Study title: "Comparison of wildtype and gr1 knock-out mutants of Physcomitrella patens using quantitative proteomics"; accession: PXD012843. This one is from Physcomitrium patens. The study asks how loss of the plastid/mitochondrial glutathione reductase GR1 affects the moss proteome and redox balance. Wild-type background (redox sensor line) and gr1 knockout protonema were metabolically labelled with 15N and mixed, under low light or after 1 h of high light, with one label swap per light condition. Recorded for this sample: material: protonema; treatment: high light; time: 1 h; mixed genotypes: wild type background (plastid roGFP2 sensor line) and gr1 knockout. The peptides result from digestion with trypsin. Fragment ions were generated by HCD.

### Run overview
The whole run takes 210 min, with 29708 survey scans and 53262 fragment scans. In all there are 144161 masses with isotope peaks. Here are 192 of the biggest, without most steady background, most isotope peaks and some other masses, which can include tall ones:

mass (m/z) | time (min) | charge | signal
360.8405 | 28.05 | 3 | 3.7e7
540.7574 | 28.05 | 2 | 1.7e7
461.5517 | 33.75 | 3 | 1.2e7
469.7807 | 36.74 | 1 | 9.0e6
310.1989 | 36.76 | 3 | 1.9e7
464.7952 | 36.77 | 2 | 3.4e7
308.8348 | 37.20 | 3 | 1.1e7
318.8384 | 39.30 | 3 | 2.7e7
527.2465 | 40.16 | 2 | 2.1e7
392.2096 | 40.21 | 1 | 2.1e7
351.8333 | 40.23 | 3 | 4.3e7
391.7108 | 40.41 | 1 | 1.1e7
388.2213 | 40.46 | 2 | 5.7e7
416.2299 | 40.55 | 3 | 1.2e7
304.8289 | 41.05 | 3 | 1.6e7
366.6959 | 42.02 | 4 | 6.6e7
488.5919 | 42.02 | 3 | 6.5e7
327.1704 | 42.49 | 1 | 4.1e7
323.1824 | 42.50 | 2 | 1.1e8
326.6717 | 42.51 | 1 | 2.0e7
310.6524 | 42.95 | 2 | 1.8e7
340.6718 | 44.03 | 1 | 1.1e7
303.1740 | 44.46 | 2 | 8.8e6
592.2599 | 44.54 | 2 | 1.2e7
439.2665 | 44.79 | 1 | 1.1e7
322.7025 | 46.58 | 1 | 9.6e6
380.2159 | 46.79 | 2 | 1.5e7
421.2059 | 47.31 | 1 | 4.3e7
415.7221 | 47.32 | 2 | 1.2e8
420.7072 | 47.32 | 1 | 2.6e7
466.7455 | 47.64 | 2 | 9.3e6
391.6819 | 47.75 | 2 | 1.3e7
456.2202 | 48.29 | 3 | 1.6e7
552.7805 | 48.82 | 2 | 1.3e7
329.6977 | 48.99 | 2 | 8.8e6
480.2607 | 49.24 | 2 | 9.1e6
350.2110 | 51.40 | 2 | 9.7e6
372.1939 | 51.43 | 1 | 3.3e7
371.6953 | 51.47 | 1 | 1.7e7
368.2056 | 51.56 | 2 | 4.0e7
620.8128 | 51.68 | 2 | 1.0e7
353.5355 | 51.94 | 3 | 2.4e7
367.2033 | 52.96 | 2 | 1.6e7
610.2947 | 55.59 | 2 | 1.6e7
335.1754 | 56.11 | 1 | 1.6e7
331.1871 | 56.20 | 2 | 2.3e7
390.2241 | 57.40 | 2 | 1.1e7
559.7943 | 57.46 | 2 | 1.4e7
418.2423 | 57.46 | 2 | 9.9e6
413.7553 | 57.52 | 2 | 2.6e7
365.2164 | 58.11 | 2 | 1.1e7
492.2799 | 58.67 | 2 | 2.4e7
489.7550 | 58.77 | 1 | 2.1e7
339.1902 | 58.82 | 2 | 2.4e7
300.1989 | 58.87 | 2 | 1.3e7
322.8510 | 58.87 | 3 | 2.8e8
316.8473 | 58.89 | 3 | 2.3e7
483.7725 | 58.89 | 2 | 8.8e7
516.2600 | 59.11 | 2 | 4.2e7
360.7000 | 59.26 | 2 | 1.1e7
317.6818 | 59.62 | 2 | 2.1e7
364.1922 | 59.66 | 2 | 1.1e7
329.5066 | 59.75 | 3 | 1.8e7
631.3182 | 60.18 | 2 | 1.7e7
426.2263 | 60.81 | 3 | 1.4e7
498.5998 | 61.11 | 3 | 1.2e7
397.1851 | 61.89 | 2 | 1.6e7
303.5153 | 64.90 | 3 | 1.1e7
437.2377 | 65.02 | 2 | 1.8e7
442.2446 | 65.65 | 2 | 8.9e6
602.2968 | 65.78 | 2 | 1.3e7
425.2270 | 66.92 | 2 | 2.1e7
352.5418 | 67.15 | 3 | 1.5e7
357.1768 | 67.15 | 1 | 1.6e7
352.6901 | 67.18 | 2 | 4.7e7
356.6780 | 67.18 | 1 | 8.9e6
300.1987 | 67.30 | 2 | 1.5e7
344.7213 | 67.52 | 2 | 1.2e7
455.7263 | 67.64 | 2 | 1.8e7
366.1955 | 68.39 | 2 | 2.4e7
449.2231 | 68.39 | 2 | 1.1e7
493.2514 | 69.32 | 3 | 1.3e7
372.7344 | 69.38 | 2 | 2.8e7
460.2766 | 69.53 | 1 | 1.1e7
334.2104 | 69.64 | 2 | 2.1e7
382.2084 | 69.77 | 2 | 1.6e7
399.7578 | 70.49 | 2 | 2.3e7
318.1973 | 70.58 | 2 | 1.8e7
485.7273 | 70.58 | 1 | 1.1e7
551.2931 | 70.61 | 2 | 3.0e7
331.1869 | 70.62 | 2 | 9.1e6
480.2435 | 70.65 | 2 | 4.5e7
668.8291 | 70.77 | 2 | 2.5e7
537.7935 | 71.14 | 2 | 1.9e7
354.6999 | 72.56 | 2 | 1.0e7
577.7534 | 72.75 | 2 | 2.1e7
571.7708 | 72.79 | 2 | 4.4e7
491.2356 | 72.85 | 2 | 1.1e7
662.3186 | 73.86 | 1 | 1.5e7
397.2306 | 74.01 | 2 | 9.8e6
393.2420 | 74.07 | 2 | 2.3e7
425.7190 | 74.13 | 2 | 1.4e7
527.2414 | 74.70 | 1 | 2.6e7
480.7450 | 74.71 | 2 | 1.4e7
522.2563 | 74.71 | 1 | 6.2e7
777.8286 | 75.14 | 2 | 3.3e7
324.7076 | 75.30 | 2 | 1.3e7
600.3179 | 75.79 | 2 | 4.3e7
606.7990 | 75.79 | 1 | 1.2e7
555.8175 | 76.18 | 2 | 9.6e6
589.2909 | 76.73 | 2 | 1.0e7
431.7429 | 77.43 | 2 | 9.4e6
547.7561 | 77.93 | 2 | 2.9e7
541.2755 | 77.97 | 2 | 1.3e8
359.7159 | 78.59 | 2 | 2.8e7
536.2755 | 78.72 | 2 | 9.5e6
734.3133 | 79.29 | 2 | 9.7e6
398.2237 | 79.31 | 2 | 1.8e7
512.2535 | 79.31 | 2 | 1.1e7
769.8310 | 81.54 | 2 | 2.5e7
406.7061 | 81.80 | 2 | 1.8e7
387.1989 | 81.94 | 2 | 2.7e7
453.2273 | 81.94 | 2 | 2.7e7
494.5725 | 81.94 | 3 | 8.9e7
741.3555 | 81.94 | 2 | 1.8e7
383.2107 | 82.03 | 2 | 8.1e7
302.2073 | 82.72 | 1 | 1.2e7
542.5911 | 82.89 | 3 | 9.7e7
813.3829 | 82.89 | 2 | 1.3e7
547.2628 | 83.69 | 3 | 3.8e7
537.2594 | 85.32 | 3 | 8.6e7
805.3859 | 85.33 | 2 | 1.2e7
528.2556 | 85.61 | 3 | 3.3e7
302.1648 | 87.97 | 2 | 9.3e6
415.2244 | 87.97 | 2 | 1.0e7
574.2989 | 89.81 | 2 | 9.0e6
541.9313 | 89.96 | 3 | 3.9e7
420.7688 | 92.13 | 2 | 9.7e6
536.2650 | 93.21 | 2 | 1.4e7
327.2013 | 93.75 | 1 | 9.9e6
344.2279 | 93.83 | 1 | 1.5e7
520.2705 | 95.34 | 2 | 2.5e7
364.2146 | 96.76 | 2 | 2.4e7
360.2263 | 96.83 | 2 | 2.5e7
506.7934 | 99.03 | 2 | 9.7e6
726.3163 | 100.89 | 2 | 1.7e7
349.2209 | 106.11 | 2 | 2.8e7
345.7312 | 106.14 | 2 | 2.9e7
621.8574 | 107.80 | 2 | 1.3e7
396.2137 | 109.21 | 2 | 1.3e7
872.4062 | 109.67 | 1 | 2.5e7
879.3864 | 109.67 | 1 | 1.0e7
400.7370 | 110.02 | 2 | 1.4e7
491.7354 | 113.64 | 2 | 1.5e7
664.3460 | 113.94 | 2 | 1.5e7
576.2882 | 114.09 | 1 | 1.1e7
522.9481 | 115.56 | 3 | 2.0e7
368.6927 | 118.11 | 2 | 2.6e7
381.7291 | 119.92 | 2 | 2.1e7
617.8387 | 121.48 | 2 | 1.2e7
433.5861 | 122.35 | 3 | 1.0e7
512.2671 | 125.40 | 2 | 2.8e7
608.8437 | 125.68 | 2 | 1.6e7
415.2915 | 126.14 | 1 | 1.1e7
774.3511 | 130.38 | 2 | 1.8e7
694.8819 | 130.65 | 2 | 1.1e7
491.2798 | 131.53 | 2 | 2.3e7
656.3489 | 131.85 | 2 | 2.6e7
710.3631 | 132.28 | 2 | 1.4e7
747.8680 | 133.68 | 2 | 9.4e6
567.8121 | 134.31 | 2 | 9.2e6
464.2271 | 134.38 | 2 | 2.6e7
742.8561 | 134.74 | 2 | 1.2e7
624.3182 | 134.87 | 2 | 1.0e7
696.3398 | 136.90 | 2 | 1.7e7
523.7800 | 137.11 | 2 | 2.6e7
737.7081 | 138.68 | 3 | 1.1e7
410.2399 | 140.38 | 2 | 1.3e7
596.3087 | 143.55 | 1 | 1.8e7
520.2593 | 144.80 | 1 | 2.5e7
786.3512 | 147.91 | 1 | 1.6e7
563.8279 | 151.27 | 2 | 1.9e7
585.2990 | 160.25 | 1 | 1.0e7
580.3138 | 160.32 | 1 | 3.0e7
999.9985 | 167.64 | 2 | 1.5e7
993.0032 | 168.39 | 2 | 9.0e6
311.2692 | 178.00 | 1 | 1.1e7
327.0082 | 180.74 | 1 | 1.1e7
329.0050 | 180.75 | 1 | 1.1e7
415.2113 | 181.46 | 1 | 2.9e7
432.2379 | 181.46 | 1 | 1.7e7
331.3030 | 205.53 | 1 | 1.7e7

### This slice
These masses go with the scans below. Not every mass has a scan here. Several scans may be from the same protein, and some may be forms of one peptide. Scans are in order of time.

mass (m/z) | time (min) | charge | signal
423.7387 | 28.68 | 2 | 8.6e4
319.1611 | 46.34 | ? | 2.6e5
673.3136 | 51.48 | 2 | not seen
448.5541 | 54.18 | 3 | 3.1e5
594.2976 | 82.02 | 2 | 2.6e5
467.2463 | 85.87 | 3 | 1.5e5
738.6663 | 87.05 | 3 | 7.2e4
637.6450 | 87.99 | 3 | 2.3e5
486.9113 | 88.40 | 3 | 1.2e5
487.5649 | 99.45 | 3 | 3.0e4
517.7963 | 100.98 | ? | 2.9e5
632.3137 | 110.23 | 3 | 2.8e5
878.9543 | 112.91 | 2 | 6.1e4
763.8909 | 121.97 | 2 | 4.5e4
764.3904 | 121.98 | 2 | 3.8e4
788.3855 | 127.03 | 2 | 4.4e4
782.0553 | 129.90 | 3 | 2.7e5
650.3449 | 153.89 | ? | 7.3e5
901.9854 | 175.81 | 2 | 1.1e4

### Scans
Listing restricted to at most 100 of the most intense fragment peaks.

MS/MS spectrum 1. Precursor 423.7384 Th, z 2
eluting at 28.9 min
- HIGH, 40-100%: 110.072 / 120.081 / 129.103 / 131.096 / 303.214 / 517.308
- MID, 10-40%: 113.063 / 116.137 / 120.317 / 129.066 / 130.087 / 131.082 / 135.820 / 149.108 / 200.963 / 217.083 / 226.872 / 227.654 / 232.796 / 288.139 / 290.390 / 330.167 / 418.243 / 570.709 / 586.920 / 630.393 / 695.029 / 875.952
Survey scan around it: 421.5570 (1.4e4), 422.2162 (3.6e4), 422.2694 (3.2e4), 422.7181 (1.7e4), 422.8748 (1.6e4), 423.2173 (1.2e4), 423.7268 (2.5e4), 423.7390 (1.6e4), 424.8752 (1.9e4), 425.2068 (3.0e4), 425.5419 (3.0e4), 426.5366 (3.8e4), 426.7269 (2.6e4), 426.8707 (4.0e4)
Potential peptides:
1. TDLVDKR (0.65)
Marked peaks: 517.308: y4 | 303.214: y2 | 217.083: b2 | 630.393: y5 | 330.167: b3 | 418.243: y3

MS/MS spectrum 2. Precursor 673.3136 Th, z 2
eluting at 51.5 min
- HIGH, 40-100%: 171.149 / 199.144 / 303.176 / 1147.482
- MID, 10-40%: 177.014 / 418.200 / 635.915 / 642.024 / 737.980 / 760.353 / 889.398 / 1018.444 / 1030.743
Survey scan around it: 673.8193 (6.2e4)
Potential peptides:
1. VVEEENEVDQR (0.99)
From: Large ribosomal subunit protein uL15/eL18 domain-containing protein (LOC112276144, A0A2K1IIE5)
Marked peaks: 171.149: a2 | 1147.482: y9 | 303.176: y2 | 199.144: b2 | 1018.444: y8 | 760.353: y6 | 418.200: y3 | 889.398: y7

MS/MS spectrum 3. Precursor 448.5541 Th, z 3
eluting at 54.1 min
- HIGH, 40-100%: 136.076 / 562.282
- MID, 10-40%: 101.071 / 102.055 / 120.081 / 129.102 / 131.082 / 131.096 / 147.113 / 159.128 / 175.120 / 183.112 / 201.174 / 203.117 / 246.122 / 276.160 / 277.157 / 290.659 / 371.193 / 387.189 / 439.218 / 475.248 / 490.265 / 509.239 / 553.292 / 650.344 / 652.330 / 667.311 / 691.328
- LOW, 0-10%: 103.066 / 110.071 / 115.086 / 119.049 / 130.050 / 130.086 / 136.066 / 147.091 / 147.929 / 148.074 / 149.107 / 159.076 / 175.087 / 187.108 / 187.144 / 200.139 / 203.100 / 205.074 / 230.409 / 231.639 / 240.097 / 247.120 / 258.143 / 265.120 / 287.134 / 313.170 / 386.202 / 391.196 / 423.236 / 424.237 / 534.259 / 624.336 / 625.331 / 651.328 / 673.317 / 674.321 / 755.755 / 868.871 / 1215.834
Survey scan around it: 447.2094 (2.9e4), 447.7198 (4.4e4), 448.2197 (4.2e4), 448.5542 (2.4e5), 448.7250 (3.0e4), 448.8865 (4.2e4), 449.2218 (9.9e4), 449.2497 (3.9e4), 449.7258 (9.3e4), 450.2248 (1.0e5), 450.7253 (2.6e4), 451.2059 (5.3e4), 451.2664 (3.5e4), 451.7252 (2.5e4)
Potential peptides:
1. FKDVYESAQEK (0.99)
From: RanBD1 domain-containing protein (LOC112290134, A0A2K1JLW4)
Marked peaks: 136.076: Y immonium | 562.282: y5 | 120.081: F immonium | 129.102: y1-H2O | 102.055: E immonium | 475.248: y4 | 490.265: b4 | 101.071: Q immonium | 691.328: y6 | 147.113: y1 | 387.189: y3-NH3 | 258.143: y2-H2O | 386.202: y3-H2O | 287.134: SAQ internal | 673.317: y6-H2O | 391.196: b3 | 130.086: y1-NH3

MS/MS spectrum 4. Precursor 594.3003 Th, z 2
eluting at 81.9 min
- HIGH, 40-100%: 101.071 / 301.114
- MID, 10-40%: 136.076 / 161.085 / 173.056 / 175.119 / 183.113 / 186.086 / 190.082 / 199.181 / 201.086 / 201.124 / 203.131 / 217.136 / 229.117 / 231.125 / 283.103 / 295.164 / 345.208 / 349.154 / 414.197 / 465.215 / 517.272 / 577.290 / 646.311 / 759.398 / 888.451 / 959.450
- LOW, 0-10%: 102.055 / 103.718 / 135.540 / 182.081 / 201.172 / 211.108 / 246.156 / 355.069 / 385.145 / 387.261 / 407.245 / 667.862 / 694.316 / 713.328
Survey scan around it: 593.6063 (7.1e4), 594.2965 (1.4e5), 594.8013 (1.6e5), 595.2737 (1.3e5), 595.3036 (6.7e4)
Potential peptides:
1. EVAELEENVR (0.98)
From: Water stress and hypersensitive response domain-containing protein (LOC112276081, A9S5H6)
Marked peaks: 201.124: a2 | 759.398: y6 | 646.311: y5 | 175.119: y1 | 517.272: y4 | 888.451: y7 | 229.117: b2 | 211.108: b2-H2O | 102.055: a1

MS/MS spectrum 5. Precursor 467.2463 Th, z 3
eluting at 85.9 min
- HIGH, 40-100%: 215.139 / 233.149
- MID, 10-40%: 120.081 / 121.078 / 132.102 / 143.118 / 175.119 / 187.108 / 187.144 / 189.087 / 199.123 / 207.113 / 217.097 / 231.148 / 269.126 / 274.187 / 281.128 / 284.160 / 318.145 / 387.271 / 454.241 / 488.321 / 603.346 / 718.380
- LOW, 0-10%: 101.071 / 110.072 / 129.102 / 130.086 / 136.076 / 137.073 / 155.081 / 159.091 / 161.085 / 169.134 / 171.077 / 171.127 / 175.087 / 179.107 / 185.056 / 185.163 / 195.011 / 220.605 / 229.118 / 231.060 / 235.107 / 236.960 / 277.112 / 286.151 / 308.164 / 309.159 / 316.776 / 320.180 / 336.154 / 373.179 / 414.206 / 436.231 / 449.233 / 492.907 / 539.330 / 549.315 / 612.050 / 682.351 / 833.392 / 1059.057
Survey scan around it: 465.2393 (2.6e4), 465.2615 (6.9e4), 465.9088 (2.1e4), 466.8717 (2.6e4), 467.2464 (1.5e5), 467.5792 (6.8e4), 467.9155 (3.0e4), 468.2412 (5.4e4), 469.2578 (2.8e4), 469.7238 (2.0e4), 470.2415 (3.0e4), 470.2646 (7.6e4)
Potential peptides:
1. ERPALDDDTLVR (0.99)
From: Tyrosine--tRNA ligase (LOC112279373, A9RBJ1)
Marked peaks: 488.321: y4 | 175.119: y1 | 269.126: b2-NH3 | 454.241: b4 | 274.187: y2 | 603.346: y5 | 387.271: y3 | 718.380: y6 | 436.231: b4-H2O | 682.351: b6 | 549.315: b5-H2O | 286.151: b2 | 833.392: y7

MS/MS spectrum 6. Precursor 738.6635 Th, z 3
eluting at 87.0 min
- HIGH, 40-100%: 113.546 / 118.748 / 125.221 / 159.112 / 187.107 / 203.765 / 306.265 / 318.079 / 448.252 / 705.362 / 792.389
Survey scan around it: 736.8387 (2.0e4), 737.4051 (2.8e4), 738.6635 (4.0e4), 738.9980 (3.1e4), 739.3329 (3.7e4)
Potential peptides:
1. VSGTTEEKDEETDSAADLMGK isolated at M+1 (0.60)
From: RanBD1 domain-containing protein (LOC112290134, A0A2K1JLW4), if the peptide is right
Marked peaks: 792.389: y8 | 159.112: a2 | 705.362: y7 | 187.107: b2 | 448.252: y4

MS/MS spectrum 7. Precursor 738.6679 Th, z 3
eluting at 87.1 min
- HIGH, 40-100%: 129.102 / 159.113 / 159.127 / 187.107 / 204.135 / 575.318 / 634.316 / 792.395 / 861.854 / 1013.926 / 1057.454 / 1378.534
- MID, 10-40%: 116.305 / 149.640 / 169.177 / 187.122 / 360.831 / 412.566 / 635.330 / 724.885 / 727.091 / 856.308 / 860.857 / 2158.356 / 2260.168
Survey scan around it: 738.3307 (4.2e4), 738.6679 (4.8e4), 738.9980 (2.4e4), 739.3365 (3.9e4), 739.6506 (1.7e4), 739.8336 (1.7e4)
Potential peptides:
1. VSGTTEEKDEETDSAADLMGK isolated at M+1 (0.90)
From: RanBD1 domain-containing protein (LOC112290134, A0A2K1JLW4)
Marked peaks: 1013.926: y19 2+ | 204.135: y2 | 187.107: b2 | 159.113: a2 | 129.102: y1-H2O | 792.395: y8 | 1057.454: y20 2+ | 634.316: y6

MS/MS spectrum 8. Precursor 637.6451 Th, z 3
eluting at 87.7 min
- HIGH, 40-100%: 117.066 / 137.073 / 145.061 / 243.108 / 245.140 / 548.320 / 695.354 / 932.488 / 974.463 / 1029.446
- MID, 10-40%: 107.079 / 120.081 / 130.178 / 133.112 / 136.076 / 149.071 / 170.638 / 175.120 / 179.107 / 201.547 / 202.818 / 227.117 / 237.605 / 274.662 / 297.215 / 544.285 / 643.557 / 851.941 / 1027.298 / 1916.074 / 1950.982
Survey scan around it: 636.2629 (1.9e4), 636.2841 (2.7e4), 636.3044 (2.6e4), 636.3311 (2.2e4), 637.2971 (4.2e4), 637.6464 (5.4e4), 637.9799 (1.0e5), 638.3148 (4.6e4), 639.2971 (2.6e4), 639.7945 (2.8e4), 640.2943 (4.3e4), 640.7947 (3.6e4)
Potential peptides:
1. SGSGVRPGFEGGQM(+15.99)PLYR (0.90)
From: Large ribosomal subunit protein uL15/eL18 domain-containing protein (LOC112276144, A0A2K1IIE5)
Marked peaks: 548.320: y4 | 145.061: b2 | 243.108: GGQ internal | 117.066: a2 | 695.354: y5 | 974.463: b10 | 120.081: F immonium | 274.662: y4 2+ | 175.120: y1 | 136.076: Y immonium | 544.285: b6

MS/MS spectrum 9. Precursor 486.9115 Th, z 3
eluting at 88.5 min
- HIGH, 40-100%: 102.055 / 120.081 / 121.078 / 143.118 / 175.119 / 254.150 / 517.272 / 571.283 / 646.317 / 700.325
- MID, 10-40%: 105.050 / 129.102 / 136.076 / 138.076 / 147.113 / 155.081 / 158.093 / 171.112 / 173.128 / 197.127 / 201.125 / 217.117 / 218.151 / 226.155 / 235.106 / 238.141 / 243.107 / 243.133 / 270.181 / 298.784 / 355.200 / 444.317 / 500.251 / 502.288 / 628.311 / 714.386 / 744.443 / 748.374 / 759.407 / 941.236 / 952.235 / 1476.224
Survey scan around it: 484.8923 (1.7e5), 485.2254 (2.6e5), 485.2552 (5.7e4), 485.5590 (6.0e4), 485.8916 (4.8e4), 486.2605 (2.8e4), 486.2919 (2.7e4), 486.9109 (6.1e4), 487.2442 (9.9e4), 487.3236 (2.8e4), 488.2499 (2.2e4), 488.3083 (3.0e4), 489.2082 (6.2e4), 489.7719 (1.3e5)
Compared with scan 4, this peptide measures about 271.13 Da heavier. Recurring here: that scan's y1, y4 and y5. Shifted by that mass: scan 4's b2 to 500.251 (b4 here).
Potential peptides:
1. DREVAELEENVR (0.99)
From: Water stress and hypersensitive response domain-containing protein (LOC112276081, A9S5H6)
Marked peaks: 700.325: b6 | 646.317: y5 | 102.055: E immonium | 517.272: y4 | 175.119: y1 | 571.283: b5 | 500.251: b4 | 628.311: y5-H2O | 158.093: y1-NH3

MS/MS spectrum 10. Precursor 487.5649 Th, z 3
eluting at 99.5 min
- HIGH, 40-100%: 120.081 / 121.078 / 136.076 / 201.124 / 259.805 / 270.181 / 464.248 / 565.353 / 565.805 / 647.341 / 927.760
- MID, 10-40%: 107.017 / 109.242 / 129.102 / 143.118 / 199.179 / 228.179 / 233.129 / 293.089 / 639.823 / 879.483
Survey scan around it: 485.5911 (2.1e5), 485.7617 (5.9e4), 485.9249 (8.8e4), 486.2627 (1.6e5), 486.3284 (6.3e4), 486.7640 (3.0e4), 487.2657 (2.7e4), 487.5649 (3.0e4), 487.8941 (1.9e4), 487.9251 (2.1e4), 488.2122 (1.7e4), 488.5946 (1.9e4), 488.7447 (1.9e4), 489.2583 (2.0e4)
Potential peptides: no reliable match

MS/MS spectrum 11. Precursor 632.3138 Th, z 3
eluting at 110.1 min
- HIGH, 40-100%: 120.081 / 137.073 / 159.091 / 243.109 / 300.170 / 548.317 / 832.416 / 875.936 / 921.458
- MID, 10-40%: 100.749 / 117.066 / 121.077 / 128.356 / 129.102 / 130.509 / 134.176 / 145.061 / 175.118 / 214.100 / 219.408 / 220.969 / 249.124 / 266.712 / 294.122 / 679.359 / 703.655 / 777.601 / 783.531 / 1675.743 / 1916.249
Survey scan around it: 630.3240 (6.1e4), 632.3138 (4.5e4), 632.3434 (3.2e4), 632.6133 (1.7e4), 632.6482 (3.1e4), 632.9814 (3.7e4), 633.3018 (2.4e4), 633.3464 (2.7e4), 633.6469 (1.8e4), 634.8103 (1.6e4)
Against scan 8, the neutral mass is about 15.99 Da lighter. Recurring here: that scan's b2, y1 and y4. Moved by the same mass: that scan's y5 to 679.359.
Potential peptides:
1. SGSGVRPGFEGGQMPLYR (0.90)
From: Large ribosomal subunit protein uL15/eL18 domain-containing protein (LOC112276144, A0A2K1IIE5)
Marked peaks: 548.317: y4 | 875.936: y16 2+ | 120.081: F immonium | 921.458: y8 | 243.109: GGQ internal | 832.416: y15 2+ | 117.066: a2 | 679.359: y5 | 175.118: y1 | 145.061: b2

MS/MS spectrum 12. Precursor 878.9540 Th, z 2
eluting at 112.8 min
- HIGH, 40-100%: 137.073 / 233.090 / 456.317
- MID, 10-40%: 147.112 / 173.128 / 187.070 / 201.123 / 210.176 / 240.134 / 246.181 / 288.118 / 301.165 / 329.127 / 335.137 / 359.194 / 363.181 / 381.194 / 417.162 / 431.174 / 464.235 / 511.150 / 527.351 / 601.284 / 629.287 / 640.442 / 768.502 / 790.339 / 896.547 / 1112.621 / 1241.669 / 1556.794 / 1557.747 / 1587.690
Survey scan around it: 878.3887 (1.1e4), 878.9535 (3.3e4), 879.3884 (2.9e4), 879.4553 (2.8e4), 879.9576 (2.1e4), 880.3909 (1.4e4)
Potential peptides:
1. VTGEEEDTGAQIAPIVK (0.99)
From: RanBD1 domain-containing protein (LOC112290134, A0A2K1JLW4)
Marked peaks: 456.317: y4 | 201.123: b2 | 1112.621: y11 | 187.070: GE internal | 896.547: y9 | 527.351: y5 | 246.181: y2 | 240.134: b3-H2O | 640.442: y6 | 1241.669: y12 | 1556.794: y15 | 417.162: TGEE internal | 173.128: a2 | 768.502: y7 | 288.118: TGE internal | 147.112: y1

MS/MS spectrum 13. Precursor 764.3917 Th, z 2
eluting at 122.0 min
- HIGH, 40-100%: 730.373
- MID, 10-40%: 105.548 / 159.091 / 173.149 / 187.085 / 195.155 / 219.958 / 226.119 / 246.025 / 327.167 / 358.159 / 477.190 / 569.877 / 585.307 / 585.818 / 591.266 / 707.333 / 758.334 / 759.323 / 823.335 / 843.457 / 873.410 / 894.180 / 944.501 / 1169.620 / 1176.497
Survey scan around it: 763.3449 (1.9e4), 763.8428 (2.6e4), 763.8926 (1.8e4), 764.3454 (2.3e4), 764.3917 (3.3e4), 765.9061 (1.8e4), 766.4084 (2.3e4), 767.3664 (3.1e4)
Potential peptides:
1. LEDPQTLPEISER isolated at M+1 (0.90)
From: ABC transporter domain-containing protein (LOC112280442, A9S4D8)
Marked peaks: 730.373: y6 | 944.501: y8 | 585.307: y10 2+ | 1169.620: y10 | 226.119: PQ internal | 358.159: b3 | 843.457: y7 | 327.167: PQT internal | 707.333: y12 2+

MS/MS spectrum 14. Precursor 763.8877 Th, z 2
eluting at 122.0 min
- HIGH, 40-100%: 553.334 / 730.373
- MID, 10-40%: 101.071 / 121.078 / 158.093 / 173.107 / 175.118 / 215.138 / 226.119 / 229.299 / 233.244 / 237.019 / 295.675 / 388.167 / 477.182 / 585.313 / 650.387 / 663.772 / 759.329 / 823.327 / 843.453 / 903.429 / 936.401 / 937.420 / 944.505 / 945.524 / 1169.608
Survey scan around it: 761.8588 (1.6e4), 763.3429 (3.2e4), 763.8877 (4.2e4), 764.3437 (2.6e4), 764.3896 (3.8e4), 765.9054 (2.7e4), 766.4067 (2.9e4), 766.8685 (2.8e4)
Potential peptides:
1. LEDPQTLPEISER (0.90)
From: ABC transporter domain-containing protein (LOC112280442, A9S4D8)
Marked peaks: 730.373: y6 | 944.505: y8 | 585.313: y10 2+ | 1169.608: y10 | 226.119: PQ internal | 843.453: y7 | 158.093: y1-NH3 | 101.071: Q immonium | 175.118: y1 | 215.138: a2

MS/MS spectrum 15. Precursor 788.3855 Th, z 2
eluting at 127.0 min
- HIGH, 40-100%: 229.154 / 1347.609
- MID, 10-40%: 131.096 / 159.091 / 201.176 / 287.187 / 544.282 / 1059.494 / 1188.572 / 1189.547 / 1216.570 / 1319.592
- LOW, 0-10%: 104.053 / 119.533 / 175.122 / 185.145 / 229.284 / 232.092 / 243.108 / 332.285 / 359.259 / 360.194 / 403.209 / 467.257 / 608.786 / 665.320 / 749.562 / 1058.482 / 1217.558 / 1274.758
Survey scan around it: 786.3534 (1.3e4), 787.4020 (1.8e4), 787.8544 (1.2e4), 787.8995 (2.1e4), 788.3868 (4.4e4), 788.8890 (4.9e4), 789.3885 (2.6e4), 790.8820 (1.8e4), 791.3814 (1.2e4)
Potential peptides:
1. SGSGVRPGFEGGQMPL (0.90)
From: Large ribosomal subunit protein uL15/eL18 domain-containing protein (LOC112276144, A0A2K1IIE5)
Marked peaks: 229.154: y2 | 1347.609: b14 | 1216.570: b13 | 544.282: b6 | 1188.572: y11 | 608.786: b13 2+ | 360.194: y3 | 243.108: GGQ internal | 232.092: b3 | 104.053: M immonium

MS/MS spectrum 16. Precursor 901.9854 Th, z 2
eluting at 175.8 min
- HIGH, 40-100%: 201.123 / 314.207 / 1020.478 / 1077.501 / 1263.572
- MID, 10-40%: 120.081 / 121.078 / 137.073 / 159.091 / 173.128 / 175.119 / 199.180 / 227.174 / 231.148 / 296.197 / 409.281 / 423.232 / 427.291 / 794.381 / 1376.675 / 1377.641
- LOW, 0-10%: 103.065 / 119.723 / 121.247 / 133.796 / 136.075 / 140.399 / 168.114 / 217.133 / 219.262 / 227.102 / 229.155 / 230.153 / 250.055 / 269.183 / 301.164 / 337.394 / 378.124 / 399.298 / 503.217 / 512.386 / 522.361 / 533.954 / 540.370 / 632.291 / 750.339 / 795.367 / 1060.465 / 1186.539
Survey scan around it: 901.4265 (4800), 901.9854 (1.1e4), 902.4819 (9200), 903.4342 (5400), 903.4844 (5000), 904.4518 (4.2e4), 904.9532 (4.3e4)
Potential peptides:
1. LSILTAESLEEPPTFR (0.25)
2. LSLLNRSSKYSFSSGR isolated at M+1 (0.05)
From: Uncharacterized protein (PHYPA_005070, A0A2K1KWA7), if the peptide is right
Marked peaks (top candidate): 314.207: b3 | 201.123: b2 | 427.291: b4 | 1376.675: y12 | 409.281: b4-H2O | 120.081: F immonium | 296.197: b3-H2O | 173.128: a2 | 423.232: y3 | 175.119: y1 | 399.298: a4

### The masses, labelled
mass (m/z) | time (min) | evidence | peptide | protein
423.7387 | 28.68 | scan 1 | TDLVDKR (uncertain) | -
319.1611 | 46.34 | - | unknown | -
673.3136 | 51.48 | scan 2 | VVEEENEVDQR | Large ribosomal subunit protein uL15/eL18 domain-containing protein (A0A2K1IIE5)
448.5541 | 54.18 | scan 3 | FKDVYESAQEK | RanBD1 domain-containing protein (A0A2K1JLW4)
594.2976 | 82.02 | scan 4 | EVAELEENVR | Water stress and hypersensitive response domain-containing protein (A9S5H6)
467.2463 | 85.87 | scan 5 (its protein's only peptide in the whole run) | ERPALDDDTLVR | Tyrosine--tRNA ligase (A9RBJ1) (rests on one peptide)
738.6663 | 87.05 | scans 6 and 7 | VSGTTEEKDEETDSAADLMGK isolated at M+1 | RanBD1 domain-containing protein (A0A2K1JLW4)
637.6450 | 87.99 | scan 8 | SGSGVRPGFEGGQM(+15.99)PLYR | Large ribosomal subunit protein uL15/eL18 domain-containing protein (A0A2K1IIE5)
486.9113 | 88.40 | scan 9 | DREVAELEENVR | Water stress and hypersensitive response domain-containing protein (A9S5H6)
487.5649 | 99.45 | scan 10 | unknown | -
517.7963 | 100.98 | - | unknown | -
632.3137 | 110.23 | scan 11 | SGSGVRPGFEGGQMPLYR | Large ribosomal subunit protein uL15/eL18 domain-containing protein (A0A2K1IIE5)
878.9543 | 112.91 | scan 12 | VTGEEEDTGAQIAPIVK | RanBD1 domain-containing protein (A0A2K1JLW4)
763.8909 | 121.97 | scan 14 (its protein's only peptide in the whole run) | LEDPQTLPEISER | ABC transporter domain-containing protein (A9S4D8) (rests on one peptide)
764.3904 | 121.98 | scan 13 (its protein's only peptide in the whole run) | LEDPQTLPEISER isolated at M+1 | ABC transporter domain-containing protein (A9S4D8) (rests on one peptide)
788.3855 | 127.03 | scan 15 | SGSGVRPGFEGGQMPL | Large ribosomal subunit protein uL15/eL18 domain-containing protein (A0A2K1IIE5)
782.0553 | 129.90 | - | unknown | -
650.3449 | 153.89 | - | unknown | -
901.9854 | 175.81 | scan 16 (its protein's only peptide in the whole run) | LSILTAESLEEPPTFR (only a guess) | Uncharacterized protein (A0A2K1KWA7), if the peptide is right (rests on one peptide)

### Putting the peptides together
- Scans 2, 8, 11 and 15: 3 peptides of Large ribosomal subunit protein uL15/eL18 domain-containing protein (LOC112276144, A0A2K1IIE5). These scans cover residues 70-80 and 122-139 of its 265 residues.
- Scans 3, 7 and 12: 3 peptides of RanBD1 domain-containing protein (LOC112290134, A0A2K1JLW4). These scans cover residues 32-48 and 164-195 of its 218 residues. Scan 6 may belong here too.
- Scans 4 and 9: 2 peptides of Water stress and hypersensitive response domain-containing protein (LOC112276081, A9S5H6). These scans cover residues 6-17 of its 314 residues.